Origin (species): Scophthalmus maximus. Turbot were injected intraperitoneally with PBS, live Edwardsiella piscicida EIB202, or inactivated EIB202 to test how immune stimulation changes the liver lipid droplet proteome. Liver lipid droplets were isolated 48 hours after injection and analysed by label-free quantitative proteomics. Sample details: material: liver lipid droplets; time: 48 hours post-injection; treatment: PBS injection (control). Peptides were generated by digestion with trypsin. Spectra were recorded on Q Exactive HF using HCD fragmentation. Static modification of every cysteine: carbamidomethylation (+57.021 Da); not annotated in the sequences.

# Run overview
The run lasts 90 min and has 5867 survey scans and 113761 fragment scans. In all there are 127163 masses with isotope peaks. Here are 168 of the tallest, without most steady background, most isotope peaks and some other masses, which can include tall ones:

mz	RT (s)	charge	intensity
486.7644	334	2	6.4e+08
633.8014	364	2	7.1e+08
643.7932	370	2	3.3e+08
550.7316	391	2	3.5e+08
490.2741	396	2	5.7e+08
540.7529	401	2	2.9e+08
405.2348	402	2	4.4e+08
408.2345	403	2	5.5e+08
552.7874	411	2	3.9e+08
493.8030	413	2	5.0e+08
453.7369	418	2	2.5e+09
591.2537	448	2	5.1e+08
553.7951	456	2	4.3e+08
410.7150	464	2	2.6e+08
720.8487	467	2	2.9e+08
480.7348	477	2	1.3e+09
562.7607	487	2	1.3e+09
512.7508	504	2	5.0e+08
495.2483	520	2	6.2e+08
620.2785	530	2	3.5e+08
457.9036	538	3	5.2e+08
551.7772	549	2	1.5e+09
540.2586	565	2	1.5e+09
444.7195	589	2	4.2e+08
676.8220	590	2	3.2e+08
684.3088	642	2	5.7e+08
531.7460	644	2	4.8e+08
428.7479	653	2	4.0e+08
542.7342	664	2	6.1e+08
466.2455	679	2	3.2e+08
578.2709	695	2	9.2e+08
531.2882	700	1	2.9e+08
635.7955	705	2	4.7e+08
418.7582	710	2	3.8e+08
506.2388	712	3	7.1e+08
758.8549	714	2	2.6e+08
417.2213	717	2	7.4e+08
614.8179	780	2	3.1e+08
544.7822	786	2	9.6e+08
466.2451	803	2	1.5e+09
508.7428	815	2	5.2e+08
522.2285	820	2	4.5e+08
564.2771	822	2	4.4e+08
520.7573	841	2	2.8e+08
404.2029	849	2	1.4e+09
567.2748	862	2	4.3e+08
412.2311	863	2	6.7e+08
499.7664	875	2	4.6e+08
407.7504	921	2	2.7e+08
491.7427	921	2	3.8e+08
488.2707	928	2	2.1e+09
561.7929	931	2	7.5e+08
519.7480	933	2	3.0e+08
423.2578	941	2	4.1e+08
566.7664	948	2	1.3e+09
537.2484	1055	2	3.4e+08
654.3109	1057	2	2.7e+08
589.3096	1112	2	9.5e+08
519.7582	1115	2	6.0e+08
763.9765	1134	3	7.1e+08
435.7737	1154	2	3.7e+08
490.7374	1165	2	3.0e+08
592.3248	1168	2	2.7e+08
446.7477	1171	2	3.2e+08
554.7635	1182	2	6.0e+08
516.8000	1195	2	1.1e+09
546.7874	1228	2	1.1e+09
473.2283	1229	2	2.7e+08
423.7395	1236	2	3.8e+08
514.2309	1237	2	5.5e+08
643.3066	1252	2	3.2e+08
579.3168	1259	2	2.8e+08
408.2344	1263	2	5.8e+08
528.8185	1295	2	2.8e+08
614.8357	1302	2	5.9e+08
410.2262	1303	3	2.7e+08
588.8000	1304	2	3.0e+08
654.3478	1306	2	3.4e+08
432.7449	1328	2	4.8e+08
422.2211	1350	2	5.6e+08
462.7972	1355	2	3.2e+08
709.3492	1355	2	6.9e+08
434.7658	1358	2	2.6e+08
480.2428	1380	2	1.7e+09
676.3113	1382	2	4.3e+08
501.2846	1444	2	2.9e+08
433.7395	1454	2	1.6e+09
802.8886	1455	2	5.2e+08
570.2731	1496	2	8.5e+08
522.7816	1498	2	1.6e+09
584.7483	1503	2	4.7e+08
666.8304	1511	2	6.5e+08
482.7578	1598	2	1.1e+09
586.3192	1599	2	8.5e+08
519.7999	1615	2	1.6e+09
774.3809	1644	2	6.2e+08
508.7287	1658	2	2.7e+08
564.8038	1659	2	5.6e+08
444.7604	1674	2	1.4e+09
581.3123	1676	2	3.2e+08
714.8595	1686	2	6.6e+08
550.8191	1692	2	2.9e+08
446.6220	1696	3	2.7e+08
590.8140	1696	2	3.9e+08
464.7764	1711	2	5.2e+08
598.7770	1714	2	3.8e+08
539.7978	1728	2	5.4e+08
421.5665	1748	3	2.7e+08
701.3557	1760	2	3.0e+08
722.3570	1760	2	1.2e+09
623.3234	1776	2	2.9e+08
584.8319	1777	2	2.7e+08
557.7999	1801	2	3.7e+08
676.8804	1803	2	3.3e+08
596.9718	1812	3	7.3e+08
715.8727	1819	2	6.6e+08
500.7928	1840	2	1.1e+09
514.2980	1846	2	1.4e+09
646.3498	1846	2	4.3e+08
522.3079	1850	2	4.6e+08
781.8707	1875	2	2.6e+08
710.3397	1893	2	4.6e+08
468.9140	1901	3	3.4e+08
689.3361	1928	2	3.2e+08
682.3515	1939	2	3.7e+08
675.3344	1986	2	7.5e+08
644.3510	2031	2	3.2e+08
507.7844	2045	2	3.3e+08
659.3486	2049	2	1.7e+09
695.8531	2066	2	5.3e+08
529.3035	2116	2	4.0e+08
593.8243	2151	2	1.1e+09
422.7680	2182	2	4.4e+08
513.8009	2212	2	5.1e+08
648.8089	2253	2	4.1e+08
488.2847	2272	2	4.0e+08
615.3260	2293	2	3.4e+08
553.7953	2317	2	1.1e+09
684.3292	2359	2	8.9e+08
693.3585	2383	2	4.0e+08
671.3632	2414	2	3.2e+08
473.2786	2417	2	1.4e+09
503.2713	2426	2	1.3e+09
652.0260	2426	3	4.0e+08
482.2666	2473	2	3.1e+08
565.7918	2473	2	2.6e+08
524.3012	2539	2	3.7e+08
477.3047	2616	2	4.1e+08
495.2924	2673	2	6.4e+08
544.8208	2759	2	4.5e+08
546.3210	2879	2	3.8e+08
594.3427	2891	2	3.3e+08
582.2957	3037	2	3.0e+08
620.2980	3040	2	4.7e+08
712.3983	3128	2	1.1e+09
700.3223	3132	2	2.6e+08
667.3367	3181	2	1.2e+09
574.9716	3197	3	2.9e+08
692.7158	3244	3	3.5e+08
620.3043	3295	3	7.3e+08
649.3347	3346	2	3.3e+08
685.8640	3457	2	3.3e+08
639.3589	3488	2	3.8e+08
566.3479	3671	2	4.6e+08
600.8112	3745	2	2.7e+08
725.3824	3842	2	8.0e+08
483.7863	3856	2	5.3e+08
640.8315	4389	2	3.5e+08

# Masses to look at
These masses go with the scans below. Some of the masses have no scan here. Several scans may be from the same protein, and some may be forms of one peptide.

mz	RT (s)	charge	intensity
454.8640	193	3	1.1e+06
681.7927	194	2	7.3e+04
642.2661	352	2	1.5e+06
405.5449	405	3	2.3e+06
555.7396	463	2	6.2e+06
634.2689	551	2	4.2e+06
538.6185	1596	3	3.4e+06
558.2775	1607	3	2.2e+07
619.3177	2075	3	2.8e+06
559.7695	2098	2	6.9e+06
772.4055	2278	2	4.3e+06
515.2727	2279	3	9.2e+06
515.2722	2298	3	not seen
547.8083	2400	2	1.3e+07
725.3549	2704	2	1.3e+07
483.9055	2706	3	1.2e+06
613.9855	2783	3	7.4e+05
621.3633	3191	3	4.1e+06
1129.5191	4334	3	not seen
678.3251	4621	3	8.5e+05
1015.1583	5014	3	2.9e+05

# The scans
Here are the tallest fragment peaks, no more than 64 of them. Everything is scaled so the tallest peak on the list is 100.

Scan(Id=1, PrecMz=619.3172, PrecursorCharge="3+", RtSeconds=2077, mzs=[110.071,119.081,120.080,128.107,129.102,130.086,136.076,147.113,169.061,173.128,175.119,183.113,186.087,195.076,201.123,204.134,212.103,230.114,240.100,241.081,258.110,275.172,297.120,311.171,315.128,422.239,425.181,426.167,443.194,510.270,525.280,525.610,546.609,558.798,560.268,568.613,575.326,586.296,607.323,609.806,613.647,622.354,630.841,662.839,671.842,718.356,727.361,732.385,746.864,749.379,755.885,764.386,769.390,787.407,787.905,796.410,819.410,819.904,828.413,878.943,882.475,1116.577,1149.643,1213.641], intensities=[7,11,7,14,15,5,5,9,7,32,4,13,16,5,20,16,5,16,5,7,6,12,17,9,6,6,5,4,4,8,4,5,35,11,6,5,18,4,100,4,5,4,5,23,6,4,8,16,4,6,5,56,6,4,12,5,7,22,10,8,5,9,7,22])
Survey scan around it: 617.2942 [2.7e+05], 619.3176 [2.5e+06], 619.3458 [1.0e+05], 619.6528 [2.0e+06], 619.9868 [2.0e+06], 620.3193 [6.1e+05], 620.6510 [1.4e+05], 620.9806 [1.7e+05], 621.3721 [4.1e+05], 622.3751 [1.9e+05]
Shortlist:
* VTQGQEPPHLM(ox)SLFAGK | 99%
Ion assignments: 110.071: H immonium, 120.080: F immonium, 129.102: y1-H2O, 130.086: y1-NH3, 147.113: y1, 173.128: a2, 183.113: b2-H2O, 186.087: internal QG, 201.123: b2, 204.134: y2, 212.103: internal TQ-H2O, 230.114: internal TQ, 240.100: internal QE-H2O, 258.110: internal QE, 275.172: y3, 297.120: internal GQE-H2O, 311.171: b3-H2O, 315.128: internal GQE, 422.239: y4, 510.270: y9++, 558.798: y10++, 575.326: y11-CH4SO++, 586.296: y16+++, 607.323: y11++, 613.647: precursor-NH3+++, 622.354: y6, 662.839: y12-H2O++, 671.842: y12++, 727.361: y13-NH3++, 732.385: y14-CH4SO++, 764.386: y14++, 769.390: y7, 796.410: y15-CH4SO++, 819.904: y15-NH3++, 828.413: y15++, 878.943: y16++, 882.475: y8, 1116.577: y10, 1149.643: y11-CH4SO, 1213.641: y11

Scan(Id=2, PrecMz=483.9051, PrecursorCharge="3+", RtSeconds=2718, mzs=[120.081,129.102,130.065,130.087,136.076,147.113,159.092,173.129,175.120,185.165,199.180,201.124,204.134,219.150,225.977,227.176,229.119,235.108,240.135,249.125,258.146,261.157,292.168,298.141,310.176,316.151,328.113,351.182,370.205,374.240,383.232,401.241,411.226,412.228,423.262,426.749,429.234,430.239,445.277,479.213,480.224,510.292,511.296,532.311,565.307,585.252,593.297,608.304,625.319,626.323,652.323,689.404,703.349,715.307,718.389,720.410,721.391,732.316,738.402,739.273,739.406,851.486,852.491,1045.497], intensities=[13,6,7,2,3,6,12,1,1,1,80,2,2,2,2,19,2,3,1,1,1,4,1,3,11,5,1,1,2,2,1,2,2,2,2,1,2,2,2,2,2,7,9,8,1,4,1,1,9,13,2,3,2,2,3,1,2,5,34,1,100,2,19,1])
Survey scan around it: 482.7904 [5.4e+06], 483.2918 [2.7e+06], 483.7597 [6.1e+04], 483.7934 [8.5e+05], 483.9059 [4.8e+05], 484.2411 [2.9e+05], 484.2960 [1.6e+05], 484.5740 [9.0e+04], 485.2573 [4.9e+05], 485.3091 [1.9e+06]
Shortlist:
* KEPDDFWSALGGK | 99%
Ion assignments: 120.081: F immonium, 129.102: y1-H2O, 130.087: y1-NH3, 147.113: y1, 159.092: W immonium, 204.134: y2, 240.135: b2-H2O, 258.146: b2, 261.157: y3, 351.182: y7-NH3++, 374.240: y4, 445.277: y5, 532.311: y6, 585.252: b5, 718.389: y7, 732.316: b6

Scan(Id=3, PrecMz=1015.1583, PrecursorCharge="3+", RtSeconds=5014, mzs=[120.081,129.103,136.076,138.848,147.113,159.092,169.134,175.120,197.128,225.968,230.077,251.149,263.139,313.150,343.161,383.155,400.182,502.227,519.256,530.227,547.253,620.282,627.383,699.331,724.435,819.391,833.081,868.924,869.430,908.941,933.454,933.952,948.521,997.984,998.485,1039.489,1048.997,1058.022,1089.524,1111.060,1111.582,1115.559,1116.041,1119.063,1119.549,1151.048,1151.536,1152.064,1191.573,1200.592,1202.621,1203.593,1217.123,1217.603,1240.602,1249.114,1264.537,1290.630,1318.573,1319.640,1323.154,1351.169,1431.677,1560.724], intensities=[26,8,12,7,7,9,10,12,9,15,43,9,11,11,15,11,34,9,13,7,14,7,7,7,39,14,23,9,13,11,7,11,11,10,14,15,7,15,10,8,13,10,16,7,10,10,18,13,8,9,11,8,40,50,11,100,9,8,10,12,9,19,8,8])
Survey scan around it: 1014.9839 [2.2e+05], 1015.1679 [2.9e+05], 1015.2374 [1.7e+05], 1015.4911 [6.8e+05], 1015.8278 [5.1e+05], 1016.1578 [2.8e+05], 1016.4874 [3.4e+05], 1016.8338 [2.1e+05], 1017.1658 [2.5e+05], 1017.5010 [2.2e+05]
Shortlist:
* DNLGFPVADWLFSM(ox)WHYSHPPLLER | 99%
Ion assignments: 120.081: F immonium, 136.076: Y immonium, 159.092: W immonium, 169.134: internal PV-CO, 175.120: y1, 197.128: internal PV, 230.077: b2, 343.161: b3, 383.155: b4-NH3, 400.182: b4, 519.256: a5, 530.227: b5-NH3, 547.253: b5, 627.383: y5, 724.435: y6, 948.521: y8, 1048.997: y16-H2O++, 1058.022: y16++, 1111.582: y9, 1151.048: y18++, 1191.573: y19-H2O++, 1200.592: y19++, 1240.602: y20-NH3++, 1249.114: y20++, 1351.169: y22++

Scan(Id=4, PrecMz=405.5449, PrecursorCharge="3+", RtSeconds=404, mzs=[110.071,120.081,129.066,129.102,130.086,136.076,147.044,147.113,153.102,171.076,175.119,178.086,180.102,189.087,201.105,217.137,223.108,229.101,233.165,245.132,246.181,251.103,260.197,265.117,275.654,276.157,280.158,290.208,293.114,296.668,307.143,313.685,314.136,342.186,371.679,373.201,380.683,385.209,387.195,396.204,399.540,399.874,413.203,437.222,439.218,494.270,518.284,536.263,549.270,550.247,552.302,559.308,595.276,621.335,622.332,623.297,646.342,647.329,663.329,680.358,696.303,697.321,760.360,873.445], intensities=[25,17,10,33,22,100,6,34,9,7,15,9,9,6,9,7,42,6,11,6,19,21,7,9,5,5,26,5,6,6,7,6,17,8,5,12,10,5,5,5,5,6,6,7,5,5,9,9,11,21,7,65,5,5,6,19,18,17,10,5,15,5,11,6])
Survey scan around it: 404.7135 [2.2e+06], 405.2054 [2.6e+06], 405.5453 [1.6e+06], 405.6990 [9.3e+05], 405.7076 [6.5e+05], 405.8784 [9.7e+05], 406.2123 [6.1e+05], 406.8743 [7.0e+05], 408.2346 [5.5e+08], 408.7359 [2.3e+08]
Shortlist:
* PMIIHSGGTSSK | 99%
Ion assignments: 110.071: H immonium, 129.102: y1-H2O, 130.086: y1-NH3, 147.113: y1, 201.105: a2, 229.101: b2, 296.668: b5++, 342.186: b3, 371.679: y8-H2O++, 380.683: y8++, 399.540: precursor-H2O+++, 399.874: precursor-NH3+++, 437.222: y9++, 536.263: y6, 623.297: y7, 760.360: y8, 873.445: y9

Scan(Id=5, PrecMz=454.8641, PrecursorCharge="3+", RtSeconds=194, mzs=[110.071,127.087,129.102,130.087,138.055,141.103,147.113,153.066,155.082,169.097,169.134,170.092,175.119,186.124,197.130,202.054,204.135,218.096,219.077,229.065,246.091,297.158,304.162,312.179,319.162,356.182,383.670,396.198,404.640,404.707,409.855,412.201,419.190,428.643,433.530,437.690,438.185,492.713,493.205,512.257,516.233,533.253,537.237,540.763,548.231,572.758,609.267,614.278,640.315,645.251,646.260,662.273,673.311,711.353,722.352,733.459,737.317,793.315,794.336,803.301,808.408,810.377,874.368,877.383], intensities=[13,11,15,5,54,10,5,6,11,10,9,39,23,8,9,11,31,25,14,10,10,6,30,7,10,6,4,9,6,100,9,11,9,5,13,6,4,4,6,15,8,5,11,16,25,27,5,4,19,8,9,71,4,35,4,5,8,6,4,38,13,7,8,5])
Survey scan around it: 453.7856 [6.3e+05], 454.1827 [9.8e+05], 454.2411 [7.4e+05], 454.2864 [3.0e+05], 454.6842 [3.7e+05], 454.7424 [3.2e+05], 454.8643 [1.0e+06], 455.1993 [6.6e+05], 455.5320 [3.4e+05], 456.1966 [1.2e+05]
Shortlist:
* AM(ox)AAQHGM(ox)VDDGK | 99%
Ion assignments: 110.071: H immonium, 129.102: y1-H2O, 130.087: y1-NH3, 147.113: y1, 155.082: b2-CH4SO, 186.124: y2-H2O, 204.135: y2, 219.077: b2, 297.158: b4-CH4SO, 319.162: y3, 433.530: precursor-CH4SO+++, 437.690: y8++, 492.713: y9-H2O++, 493.205: y9-NH3++, 516.233: y5-NH3, 533.253: y5, 537.237: y10++, 572.758: y11++, 662.273: y6-H2O, 673.311: y7-CH4SO, 737.317: y7, 810.377: y8-CH4SO, 874.368: y8
Further peaks fit a co-eluting peptide: VPAQAEHR/2 at m/z 454.24, with 175.119: y1, 197.130: b2, 312.179: y2, 512.257: y4, 640.315: y5, 711.353: y6, 808.408: y7

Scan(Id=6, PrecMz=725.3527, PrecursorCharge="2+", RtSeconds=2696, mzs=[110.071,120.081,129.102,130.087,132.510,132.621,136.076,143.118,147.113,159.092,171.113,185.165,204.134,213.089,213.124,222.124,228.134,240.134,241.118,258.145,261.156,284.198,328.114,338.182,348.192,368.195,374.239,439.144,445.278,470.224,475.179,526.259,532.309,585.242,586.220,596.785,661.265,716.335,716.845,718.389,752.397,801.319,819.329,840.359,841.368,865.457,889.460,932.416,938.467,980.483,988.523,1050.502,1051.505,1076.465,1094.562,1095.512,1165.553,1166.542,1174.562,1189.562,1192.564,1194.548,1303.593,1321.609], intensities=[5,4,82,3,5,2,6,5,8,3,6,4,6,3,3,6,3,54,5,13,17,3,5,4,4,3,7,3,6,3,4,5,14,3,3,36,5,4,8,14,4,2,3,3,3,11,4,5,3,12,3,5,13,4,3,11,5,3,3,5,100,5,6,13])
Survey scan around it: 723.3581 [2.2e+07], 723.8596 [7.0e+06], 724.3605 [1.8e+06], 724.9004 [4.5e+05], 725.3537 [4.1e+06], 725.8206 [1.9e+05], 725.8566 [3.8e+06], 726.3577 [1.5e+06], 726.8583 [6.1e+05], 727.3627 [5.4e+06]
Same neutral mass as scan 2, in a different charge state and at about the same time. Recurring here: that scan's b2, y1, y2, y3, y4, y5, y6 and y7.
Shortlist:
* KEPDDFWSALGGK | 99%
Ion assignments: 120.081: F immonium, 129.102: y1-H2O, 130.087: y1-NH3, 143.118: internal LG-CO, 147.113: y1, 159.092: W immonium, 171.113: internal LG, 204.134: y2, 213.089: internal PD, 228.134: internal LGG, 240.134: b2-H2O, 241.118: b2-NH3, 258.145: b2, 261.156: y3, 328.114: internal PDD, 374.239: y4, 445.278: y5, 470.224: b4, 475.179: internal PDDF, 532.309: y6, 596.785: y11++, 661.265: internal PDDFW, 716.845: precursor-NH3++, 718.389: y7, 865.457: y8, 980.483: y9, 1076.465: b9, 1095.512: y10, 1174.562: y11-H2O, 1189.562: b10, 1192.564: y11, 1303.593: b12, 1321.609: y12

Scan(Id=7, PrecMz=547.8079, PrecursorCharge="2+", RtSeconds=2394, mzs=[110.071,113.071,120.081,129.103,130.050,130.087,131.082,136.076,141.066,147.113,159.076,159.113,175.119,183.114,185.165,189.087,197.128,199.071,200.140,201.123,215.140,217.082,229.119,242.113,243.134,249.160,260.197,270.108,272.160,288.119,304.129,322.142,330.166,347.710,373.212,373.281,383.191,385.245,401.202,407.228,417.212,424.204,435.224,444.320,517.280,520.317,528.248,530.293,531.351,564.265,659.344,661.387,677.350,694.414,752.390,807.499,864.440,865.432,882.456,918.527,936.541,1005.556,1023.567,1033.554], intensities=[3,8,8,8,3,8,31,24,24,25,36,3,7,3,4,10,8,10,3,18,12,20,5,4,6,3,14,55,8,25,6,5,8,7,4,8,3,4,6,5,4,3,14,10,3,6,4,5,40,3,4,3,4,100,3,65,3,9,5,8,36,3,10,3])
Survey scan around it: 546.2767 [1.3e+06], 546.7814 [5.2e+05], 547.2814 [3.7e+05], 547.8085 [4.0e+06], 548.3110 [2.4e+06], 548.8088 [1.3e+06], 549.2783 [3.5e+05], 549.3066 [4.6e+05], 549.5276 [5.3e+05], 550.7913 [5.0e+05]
Shortlist:
* ASELYSALIK | 99%
Ion assignments: 129.103: y1-H2O, 130.087: y1-NH3, 131.082: a2, 136.076: Y immonium, 141.066: b2-H2O, 147.113: y1, 159.076: b2, 189.087: internal SE-CO, 199.071: internal SE-H2O, 215.140: internal EL-CO, 217.082: internal SE, 243.134: internal EL, 260.197: y2, 270.108: b3-H2O, 272.160: internal SAL, 288.119: b3, 304.129: internal YSA-H2O, 322.142: internal YSA, 330.166: internal SEL, 347.710: y6++, 373.281: y3, 383.191: b4-H2O, 385.245: internal SALI, 401.202: b4, 435.224: internal LYSA, 444.320: y4, 531.351: y5, 564.265: b5, 694.414: y6, 807.499: y7, 918.527: y8-H2O, 936.541: y8, 1005.556: y9-H2O, 1023.567: y9

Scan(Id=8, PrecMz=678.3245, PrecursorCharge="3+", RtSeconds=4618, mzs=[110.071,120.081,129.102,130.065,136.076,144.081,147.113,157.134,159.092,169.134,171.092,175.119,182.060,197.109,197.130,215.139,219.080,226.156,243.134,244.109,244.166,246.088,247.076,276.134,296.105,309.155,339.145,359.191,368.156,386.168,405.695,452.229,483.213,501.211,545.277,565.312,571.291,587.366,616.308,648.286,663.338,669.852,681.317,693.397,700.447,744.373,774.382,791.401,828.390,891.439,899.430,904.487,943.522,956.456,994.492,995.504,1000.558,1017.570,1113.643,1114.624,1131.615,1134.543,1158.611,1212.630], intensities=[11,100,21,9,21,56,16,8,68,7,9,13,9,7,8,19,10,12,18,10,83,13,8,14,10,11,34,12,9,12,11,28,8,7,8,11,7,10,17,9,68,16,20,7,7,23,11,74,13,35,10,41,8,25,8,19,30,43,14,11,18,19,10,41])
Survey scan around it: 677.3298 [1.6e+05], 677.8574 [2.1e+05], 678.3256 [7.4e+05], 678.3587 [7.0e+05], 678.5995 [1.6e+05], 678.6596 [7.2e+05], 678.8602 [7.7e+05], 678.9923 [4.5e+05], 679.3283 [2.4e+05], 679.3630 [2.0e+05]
Shortlist:
* QGAEPPTFAGWFQAWDPK | 99%
Ion assignments: 120.081: F immonium, 129.102: y1-H2O, 147.113: y1, 159.092: W immonium, 171.092: y3-H2O++, 226.156: y2-H2O, 244.166: y2, 276.134: internal FAG, 359.191: y3, 368.156: b4-H2O, 386.168: b4, 483.213: b5, 501.211: internal QAWD, 545.277: y4, 571.291: internal PPTFAG, 616.308: y5, 681.317: b7, 744.373: y6, 828.390: b8, 891.439: y7, 899.430: b9, 956.456: b10, 1134.543: y9

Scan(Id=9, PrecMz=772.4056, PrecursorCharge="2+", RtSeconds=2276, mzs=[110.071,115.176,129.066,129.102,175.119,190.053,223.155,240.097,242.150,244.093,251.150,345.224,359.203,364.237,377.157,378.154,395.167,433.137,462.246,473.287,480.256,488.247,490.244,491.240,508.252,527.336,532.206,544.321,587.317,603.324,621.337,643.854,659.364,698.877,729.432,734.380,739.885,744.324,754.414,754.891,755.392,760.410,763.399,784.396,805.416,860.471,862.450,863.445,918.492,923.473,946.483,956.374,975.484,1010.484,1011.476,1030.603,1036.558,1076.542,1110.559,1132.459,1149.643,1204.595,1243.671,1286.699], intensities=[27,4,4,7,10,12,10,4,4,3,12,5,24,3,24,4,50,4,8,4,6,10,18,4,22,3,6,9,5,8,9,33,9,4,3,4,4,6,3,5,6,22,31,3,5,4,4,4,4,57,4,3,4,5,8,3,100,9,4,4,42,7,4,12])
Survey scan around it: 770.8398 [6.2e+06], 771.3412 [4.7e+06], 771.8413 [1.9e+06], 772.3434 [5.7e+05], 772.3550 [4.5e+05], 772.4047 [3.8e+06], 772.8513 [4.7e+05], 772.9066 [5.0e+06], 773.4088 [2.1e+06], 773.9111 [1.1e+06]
Shortlist:
* EQHIIYTWQGLR | 99%
Ion assignments: 110.071: H immonium, 175.119: y1, 223.155: internal HI-CO, 240.097: b2-H2O, 251.150: internal HI, 345.224: y3, 364.237: internal HII, 377.157: b3-H2O, 395.167: b3, 473.287: y4, 480.256: a4, 490.244: b4-H2O, 508.252: b4, 603.324: b5-H2O, 621.337: b5, 643.854: y10++, 659.364: y5, 698.877: y11-H2O++, 760.410: y6, 763.399: precursor-H2O++, 784.396: b6, 923.473: y7, 1036.558: y8, 1149.643: y9, 1286.699: y10

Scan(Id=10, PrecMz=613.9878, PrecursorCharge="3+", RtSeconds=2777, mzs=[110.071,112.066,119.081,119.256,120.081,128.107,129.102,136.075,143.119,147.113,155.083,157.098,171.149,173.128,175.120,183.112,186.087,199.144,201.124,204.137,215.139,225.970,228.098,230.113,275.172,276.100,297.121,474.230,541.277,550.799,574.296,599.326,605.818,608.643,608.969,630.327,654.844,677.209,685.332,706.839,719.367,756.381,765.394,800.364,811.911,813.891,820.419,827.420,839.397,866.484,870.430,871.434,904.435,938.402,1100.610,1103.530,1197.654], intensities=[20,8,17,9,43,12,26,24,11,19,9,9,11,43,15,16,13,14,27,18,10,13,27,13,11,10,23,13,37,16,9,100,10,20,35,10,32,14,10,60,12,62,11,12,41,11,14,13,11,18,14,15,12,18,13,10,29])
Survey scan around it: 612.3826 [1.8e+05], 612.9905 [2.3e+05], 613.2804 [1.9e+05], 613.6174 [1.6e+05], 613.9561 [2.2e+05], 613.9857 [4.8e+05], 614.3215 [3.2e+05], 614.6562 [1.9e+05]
Against scan 1, this peptide measures about 15.99 Da lighter. The peaks in common include that scan's b2, y1, y2 and y3. Moved by the same mass, divided by the ion's charge: scan 1's y8 to 866.484, y10 to 1100.610, y10++ to 550.799, y11 to 1197.654, y11++ to 599.326.
Shortlist:
* VTQGQEPPHLMSLFAGK | 99%
Ion assignments: 110.071: H immonium, 120.081: F immonium, 129.102: y1-H2O, 147.113: y1, 173.128: a2, 183.112: b2-H2O, 186.087: internal QG, 201.124: b2, 204.137: y2, 230.113: internal TQ, 275.172: y3, 550.799: y10++, 599.326: y11++, 654.844: y12-H2O++, 719.367: y13-NH3++, 756.381: y14++, 811.911: y15-NH3++, 820.419: y15++, 866.484: y8, 1100.610: y10, 1197.654: y11

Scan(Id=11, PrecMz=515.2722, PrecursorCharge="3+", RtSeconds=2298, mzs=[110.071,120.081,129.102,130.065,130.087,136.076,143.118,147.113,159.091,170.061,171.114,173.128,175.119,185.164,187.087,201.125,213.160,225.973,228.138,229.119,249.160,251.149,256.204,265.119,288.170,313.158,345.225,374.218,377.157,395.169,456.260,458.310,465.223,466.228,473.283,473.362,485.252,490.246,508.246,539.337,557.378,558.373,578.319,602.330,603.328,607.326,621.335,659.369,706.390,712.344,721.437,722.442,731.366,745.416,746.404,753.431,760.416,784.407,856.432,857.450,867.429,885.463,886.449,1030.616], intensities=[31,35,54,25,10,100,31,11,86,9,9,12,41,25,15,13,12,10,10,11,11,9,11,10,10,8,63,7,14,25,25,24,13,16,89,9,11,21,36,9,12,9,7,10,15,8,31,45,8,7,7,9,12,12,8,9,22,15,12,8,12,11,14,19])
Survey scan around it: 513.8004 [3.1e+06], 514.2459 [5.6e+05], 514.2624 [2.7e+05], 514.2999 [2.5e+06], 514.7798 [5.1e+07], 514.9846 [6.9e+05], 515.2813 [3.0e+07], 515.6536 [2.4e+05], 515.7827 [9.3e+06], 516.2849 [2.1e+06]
Same neutral mass as scan 9, at another charge and at about the same time. Recurring here: scan 9's b4, b5, b6, y1, y3, y4, y5 and y6.
Shortlist:
* EQHIIYTWQGLR | 99%
Ion assignments: 110.071: H immonium, 136.076: Y immonium, 143.118: internal GL-CO, 159.091: W immonium, 171.114: internal GL, 175.119: y1, 251.149: internal HI, 265.119: internal YT, 345.225: y3, 377.157: b3-H2O, 395.169: b3, 456.260: y4-NH3, 473.283: y4, 485.252: internal WQGL, 490.246: b4-H2O, 508.246: b4, 603.328: b5-H2O, 621.335: b5, 659.369: y5, 760.416: y6, 784.407: b6, 857.450: a7, 867.429: b7-H2O, 885.463: b7

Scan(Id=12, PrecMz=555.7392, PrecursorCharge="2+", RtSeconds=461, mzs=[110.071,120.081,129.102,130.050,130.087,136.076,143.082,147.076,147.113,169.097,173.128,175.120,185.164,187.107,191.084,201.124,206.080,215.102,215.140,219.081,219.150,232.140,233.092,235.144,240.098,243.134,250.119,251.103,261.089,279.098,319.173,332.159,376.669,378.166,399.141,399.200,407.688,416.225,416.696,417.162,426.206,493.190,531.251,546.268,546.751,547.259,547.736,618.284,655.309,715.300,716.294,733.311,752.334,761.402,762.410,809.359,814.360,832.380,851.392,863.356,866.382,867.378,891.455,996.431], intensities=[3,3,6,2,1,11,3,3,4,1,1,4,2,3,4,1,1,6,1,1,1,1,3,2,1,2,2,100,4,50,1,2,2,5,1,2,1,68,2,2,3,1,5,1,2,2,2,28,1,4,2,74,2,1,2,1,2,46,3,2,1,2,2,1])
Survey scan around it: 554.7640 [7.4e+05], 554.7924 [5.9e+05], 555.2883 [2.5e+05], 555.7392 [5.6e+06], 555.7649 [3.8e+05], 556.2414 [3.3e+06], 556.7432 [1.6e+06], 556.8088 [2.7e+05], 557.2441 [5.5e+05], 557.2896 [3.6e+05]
Shortlist:
* DYVDSDPSGR | 99%
Ion assignments: 136.076: Y immonium, 175.120: y1, 187.107: internal VD-CO, 215.102: internal VD, 232.140: y2, 251.103: a2, 261.089: b2-H2O, 279.098: b2, 319.173: y3, 378.166: b3, 399.200: y4-NH3, 407.688: y8-H2O++, 416.225: y4, 416.696: y8++, 417.162: internal VDSD, 493.190: b4, 531.251: y5, 618.284: y6, 715.300: y7-H2O, 733.311: y7, 832.380: y8

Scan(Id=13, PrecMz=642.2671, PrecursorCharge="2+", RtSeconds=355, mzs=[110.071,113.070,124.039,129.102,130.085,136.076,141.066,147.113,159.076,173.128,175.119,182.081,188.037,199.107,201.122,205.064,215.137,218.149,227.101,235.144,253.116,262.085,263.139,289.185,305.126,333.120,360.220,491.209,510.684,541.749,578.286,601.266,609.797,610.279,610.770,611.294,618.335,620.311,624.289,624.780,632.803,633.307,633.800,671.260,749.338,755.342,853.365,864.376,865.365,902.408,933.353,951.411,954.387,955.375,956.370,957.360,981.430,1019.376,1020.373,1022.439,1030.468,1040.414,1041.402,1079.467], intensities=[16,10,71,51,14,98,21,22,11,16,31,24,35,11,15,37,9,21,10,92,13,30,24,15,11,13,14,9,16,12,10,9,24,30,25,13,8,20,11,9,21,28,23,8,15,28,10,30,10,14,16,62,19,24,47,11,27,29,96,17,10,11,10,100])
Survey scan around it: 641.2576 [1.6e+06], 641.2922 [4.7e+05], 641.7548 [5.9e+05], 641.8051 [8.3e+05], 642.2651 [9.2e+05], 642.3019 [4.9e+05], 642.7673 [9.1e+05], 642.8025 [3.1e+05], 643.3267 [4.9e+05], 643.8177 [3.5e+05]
Shortlist:
* GM(ox)GASDEEMAAAK | 99%
Ion assignments: 129.102: y1-H2O, 130.085: y1-NH3, 141.066: b2-CH4SO, 147.113: y1, 201.122: y2-NH3, 205.064: b2, 218.149: y2, 262.085: b3, 289.185: y3, 305.126: a4, 333.120: b4, 360.220: y4, 620.311: y6, 749.338: y7, 864.376: y8, 951.411: y9, 1022.439: y10, 1079.467: y11

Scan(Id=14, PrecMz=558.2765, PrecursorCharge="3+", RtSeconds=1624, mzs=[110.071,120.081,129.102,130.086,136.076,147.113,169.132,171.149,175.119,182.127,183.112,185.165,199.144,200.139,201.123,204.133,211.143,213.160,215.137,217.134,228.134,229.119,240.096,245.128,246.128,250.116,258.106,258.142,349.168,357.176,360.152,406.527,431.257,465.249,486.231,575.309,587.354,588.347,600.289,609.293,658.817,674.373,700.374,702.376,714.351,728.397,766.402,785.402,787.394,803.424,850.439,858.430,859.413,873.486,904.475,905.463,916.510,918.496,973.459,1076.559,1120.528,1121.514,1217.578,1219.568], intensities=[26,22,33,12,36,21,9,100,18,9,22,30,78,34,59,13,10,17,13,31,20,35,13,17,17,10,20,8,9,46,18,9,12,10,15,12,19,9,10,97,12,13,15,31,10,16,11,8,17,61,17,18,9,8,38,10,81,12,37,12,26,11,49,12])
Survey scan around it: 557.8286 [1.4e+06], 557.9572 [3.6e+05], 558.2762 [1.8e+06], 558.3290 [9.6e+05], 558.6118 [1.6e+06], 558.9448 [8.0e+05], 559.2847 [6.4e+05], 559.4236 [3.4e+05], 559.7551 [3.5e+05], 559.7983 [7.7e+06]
Shortlist:
* VEQVPFDASTLHSDK | 99%
Ion assignments: 110.071: H immonium, 120.081: F immonium, 129.102: y1-H2O, 130.086: y1-NH3, 147.113: y1, 201.123: a2, 229.119: b2, 349.168: y3, 357.176: b3, 360.152: internal PFD, 486.231: y4, 600.289: y11-H2O++, 609.293: y11++, 714.351: y13-NH3++, 787.394: y7, 858.430: y8, 973.459: b9, 1120.528: y10, 1217.578: y11

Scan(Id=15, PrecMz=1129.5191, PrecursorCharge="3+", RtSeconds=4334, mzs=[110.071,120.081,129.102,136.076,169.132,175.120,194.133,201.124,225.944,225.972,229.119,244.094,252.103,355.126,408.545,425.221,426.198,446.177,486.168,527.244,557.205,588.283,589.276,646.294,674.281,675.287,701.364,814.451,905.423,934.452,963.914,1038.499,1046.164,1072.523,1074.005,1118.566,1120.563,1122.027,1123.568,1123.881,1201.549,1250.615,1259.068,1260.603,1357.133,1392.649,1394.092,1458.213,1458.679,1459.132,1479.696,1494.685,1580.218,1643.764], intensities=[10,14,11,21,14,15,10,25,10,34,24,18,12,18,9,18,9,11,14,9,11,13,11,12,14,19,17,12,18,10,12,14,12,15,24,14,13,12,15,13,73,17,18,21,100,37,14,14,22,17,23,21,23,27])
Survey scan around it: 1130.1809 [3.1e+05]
Shortlist:
* VEN(deam)GAMAPVDPSAYGHFYGGDCYLILYSYR | 45%
* VENGAMAPVDPSAYGHFYGGDCYLILYSYR isolated at M+1 | 45%
The extra dalton could be deamidation or an isotope peak.
Ion assignments under the best match: 110.071: H immonium, 120.081: F immonium, 136.076: Y immonium, 175.120: y1, 201.124: a2, 229.119: b2, 244.094: internal N(deam)GA, 425.221: y3, 588.283: y4, 646.294: a7, 674.281: b7, 701.364: y5, 814.451: y6, 1074.005: y17++, 1201.549: y20++, 1250.615: y9, 1259.068: y21++, 1357.133: y23++, 1392.649: y24++, 1479.696: y12

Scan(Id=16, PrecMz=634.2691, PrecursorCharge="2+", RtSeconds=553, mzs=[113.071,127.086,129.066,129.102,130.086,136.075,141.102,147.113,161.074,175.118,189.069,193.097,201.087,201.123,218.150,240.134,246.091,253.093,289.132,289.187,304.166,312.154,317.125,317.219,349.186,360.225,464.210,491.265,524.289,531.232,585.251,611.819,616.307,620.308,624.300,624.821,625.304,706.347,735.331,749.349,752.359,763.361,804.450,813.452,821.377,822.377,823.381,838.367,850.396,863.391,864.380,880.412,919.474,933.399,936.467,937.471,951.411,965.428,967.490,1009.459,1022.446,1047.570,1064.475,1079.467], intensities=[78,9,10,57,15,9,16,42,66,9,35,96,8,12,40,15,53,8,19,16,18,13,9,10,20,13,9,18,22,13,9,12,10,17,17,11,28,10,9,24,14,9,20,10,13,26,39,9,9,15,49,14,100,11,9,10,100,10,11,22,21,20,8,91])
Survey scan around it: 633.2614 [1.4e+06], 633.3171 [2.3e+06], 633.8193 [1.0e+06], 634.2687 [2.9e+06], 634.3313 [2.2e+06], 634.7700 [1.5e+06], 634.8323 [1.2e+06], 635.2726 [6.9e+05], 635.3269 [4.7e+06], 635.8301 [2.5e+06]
Relative to scan 13, the neutral mass is about 16.00 Da lighter. Recurring here: scan 13's y3, y4, y6, y7, y8, y9, y10 and y11. Shifted by that mass: that scan's b2 to 189.069, b3 to 246.091, b4 to 317.125.
Shortlist:
* GMGASDEEMAAAK | 99%
Ion assignments: 129.066: internal GA, 129.102: y1-H2O, 130.086: y1-NH3, 147.113: y1, 161.074: a2, 189.069: b2, 201.123: y2-NH3, 218.150: y2, 246.091: b3, 289.132: a4, 289.187: y3, 317.125: b4, 360.225: y4, 491.265: y5, 531.232: y11-H2O++, 620.308: y6, 749.349: y7, 864.380: y8, 933.399: y9-H2O, 951.411: y9, 1022.446: y10, 1079.467: y11

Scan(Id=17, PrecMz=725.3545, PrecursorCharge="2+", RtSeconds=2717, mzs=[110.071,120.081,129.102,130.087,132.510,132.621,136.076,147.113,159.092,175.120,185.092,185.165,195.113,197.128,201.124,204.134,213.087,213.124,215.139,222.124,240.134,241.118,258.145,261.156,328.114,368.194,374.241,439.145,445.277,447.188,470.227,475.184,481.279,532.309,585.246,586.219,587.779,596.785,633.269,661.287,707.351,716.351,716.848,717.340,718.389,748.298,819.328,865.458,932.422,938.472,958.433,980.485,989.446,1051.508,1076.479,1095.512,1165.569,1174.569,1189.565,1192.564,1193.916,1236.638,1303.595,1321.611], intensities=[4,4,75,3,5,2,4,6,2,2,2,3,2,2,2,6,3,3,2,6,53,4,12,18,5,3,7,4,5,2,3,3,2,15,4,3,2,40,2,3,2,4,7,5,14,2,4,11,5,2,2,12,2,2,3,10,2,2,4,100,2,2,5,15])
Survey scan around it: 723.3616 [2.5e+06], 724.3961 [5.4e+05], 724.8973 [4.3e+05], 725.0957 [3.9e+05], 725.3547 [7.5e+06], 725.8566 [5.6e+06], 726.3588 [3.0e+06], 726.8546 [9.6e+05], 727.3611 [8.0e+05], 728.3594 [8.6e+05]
The same neutral mass as scan 2, at another charge and at about the same time. Recurring here: scan 2's b2, y1, y2, y3, y4, y5, y6 and y7.
Shortlist:
* KEPDDFWSALGGK | 99%
Ion assignments: 120.081: F immonium, 129.102: y1-H2O, 130.087: y1-NH3, 147.113: y1, 159.092: W immonium, 185.092: internal PD-CO, 204.134: y2, 213.087: internal PD, 240.134: b2-H2O, 241.118: b2-NH3, 258.145: b2, 261.156: y3, 328.114: internal PDD, 374.241: y4, 445.277: y5, 470.227: b4, 475.184: internal PDDF, 532.309: y6, 587.779: y11-H2O++, 596.785: y11++, 716.351: precursor-H2O++, 716.848: precursor-NH3++, 718.389: y7, 748.298: internal PDDFWS, 865.458: y8, 980.485: y9, 1076.479: b9, 1095.512: y10, 1192.564: y11, 1303.595: b12, 1321.611: y12

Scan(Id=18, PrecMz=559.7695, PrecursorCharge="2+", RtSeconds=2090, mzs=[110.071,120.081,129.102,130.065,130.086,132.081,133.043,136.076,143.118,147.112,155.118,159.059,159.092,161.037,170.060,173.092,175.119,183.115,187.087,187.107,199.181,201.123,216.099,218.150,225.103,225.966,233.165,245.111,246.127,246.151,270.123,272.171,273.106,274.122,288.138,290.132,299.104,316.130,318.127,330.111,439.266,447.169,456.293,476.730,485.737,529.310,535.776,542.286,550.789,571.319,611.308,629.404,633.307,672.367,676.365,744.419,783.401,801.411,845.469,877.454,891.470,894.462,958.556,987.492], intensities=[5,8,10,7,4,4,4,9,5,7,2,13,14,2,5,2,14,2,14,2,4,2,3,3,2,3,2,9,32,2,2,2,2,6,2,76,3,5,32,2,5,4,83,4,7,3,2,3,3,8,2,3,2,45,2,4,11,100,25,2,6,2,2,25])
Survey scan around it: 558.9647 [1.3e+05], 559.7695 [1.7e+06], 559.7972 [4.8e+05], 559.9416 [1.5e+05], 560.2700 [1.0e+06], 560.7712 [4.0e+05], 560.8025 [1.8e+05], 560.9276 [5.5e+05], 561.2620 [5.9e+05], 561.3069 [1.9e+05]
Shortlist:
* MWETDPLAR | 99%
Ion assignments: 159.092: W immonium, 175.119: y1, 290.132: a2, 316.130: internal WE, 318.127: b2, 439.266: y4-NH3, 447.169: b3, 456.293: y4, 485.737: y8-NH3++, 571.319: y5, 672.367: y6, 783.401: y7-H2O, 801.411: y7, 987.492: y8

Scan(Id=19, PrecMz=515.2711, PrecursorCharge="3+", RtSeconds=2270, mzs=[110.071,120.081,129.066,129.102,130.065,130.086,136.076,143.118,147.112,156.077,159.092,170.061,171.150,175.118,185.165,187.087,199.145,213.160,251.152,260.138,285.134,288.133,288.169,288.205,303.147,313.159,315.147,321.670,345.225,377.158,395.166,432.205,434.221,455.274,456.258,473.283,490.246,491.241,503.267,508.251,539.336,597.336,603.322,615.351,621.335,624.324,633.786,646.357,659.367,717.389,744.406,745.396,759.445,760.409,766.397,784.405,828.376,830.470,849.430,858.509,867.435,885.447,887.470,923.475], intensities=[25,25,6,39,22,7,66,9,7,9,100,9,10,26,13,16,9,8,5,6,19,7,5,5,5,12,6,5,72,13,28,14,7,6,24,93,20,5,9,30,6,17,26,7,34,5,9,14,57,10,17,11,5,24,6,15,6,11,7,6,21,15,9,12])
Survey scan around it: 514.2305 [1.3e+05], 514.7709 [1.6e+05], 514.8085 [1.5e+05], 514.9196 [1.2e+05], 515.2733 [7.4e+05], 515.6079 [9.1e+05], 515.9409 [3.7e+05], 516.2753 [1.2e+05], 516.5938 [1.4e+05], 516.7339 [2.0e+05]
The same precursor as scan 11 and at about the same time. Recurring here: that scan's b5, b6, b7, y1, y3, y4, y5 and y6.
Shortlist:
* EQHIIYTWQGLR | 99%
Ion assignments: 110.071: H immonium, 136.076: Y immonium, 159.092: W immonium, 175.118: y1, 251.152: internal HI, 260.138: internal TW-CO, 288.133: internal TW, 288.205: y2, 315.147: internal WQ, 321.670: y5-NH3++, 345.225: y3, 377.158: b3-H2O, 395.166: b3, 434.221: b7-H2O++, 455.274: y4-H2O, 456.258: y4-NH3, 473.283: y4, 490.246: b4-H2O, 508.251: b4, 603.322: b5-H2O, 621.335: b5, 659.367: y5, 760.409: y6, 766.397: b6-H2O, 784.405: b6, 867.435: b7-H2O, 885.447: b7, 923.475: y7

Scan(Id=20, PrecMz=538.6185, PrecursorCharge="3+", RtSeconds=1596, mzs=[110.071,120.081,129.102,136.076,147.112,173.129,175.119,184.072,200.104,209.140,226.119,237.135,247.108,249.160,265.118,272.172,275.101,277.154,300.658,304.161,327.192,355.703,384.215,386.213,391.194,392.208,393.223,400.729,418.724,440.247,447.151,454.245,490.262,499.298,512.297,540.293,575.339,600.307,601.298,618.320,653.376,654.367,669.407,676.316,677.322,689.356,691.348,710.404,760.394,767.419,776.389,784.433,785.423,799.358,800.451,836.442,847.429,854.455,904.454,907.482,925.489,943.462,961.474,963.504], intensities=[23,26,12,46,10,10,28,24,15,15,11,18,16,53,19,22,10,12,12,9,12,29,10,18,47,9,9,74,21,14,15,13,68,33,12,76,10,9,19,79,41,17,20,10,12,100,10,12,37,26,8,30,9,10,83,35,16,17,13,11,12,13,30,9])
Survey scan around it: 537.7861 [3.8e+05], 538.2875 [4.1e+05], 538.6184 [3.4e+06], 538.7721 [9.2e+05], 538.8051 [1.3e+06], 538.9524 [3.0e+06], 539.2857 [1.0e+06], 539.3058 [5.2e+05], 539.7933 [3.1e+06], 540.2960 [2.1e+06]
Shortlist:
* HVVGFLGGSAAQVSER | 99%
Ion assignments: 110.071: H immonium, 120.081: F immonium, 175.119: y1, 200.104: internal AQ, 209.140: a2, 237.135: b2, 300.658: y5-H2O++, 304.161: y2, 327.192: b6++, 355.703: b7++, 384.215: b8++, 391.194: y3, 393.223: b4, 418.724: b9-H2O++, 454.245: b10-H2O++, 490.262: y4, 512.297: a5, 540.293: b5, 600.307: y5-H2O, 601.298: y5-NH3, 618.320: y5, 653.376: b6, 689.356: y6, 710.404: b7, 760.394: y7, 767.419: b8, 836.442: b9-H2O, 847.429: y8, 854.455: b9, 904.454: y9, 907.482: b10-H2O, 925.489: b10, 943.462: y10-H2O, 961.474: y10
Further peaks fit a co-eluting peptide: EYDGLLNPR/2 at m/z 538.77, with 272.172: y2, 386.213: y3, 499.298: y4, 669.407: y6, 784.433: y7

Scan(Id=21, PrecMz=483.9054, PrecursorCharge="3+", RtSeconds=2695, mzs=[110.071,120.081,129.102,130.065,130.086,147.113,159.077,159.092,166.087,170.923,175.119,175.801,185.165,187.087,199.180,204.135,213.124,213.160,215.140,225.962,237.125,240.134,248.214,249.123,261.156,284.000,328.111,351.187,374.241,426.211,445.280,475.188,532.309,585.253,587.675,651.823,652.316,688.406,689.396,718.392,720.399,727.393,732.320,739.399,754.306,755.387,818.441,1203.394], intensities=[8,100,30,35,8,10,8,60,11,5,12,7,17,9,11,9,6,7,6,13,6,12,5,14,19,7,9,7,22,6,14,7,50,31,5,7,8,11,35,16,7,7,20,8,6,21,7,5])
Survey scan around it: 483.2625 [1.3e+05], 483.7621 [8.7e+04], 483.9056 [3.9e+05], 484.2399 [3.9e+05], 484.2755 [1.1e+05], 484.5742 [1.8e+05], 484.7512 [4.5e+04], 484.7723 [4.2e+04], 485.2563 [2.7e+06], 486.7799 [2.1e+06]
The same neutral mass as scan 17, at another charge and at about the same time. Recurring here: scan 17's y1, y2, y3, y4, y5, y6 and y7.
Shortlist:
* KEPDDFWSALGGK | 99%
Ion assignments: 120.081: F immonium, 129.102: y1-H2O, 130.086: y1-NH3, 147.113: y1, 159.077: internal SA, 159.092: W immonium, 204.135: y2, 240.134: b2-H2O, 261.156: y3, 351.187: y7-NH3++, 374.241: y4, 445.280: y5, 532.309: y6, 585.253: b5, 718.392: y7, 732.320: b6

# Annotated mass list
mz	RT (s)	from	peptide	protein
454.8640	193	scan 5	AM(ox)AAQHGM(ox)VDDGK	scinlb
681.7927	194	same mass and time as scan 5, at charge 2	AM(ox)AAQHGM(ox)VDDGK	scinlb
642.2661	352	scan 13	GM(ox)GASDEEMAAAK	scinlb
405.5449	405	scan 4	PMIIHSGGTSSK	scinlb
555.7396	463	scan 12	DYVDSDPSGR	scinlb
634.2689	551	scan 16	GMGASDEEMAAAK	scinlb
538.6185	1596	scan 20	HVVGFLGGSAAQVSER	scinlb
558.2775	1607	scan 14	VEQVPFDASTLHSDK	scinlb
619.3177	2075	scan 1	VTQGQEPPHLM(ox)SLFAGK	scinlb
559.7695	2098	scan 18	MWETDPLAR	scinlb
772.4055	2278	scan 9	EQHIIYTWQGLR	scinlb
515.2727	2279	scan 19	EQHIIYTWQGLR	scinlb
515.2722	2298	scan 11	EQHIIYTWQGLR	scinlb
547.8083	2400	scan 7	ASELYSALIK	zmpste24
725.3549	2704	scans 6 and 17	KEPDDFWSALGGK	scinlb
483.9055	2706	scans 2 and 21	KEPDDFWSALGGK	scinlb
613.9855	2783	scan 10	VTQGQEPPHLMSLFAGK	scinlb
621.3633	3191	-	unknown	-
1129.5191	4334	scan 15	VEN(deam)GAMAPVDPSAYGHFYGGDCYLILYSYR (uncertain)	scinlb
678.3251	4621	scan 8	QGAEPPTFAGWFQAWDPK	scinlb
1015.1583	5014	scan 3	DNLGFPVADWLFSM(ox)WHYSHPPLLER	zmpste24

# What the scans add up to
- Scans 1, 2, 4, 5, 6, 8, 9, 10, 11, 12, 13, 14, 15, 16, 17, 18, 19, 20 and 21: 12 peptides of Scinderin like b (scinlb, A0A8D3DUL0). These scans cover residues 435-462, 470-499, 504-515, 544-572, 625-666, 744-753 and 763-789 of its 794 residues.
- Scans 3 and 7: 2 peptides of CAAX prenyl protease (zmpste24, A0A8D3BEA4). These scans cover residues 424-433 and 437-461 of its 471 residues.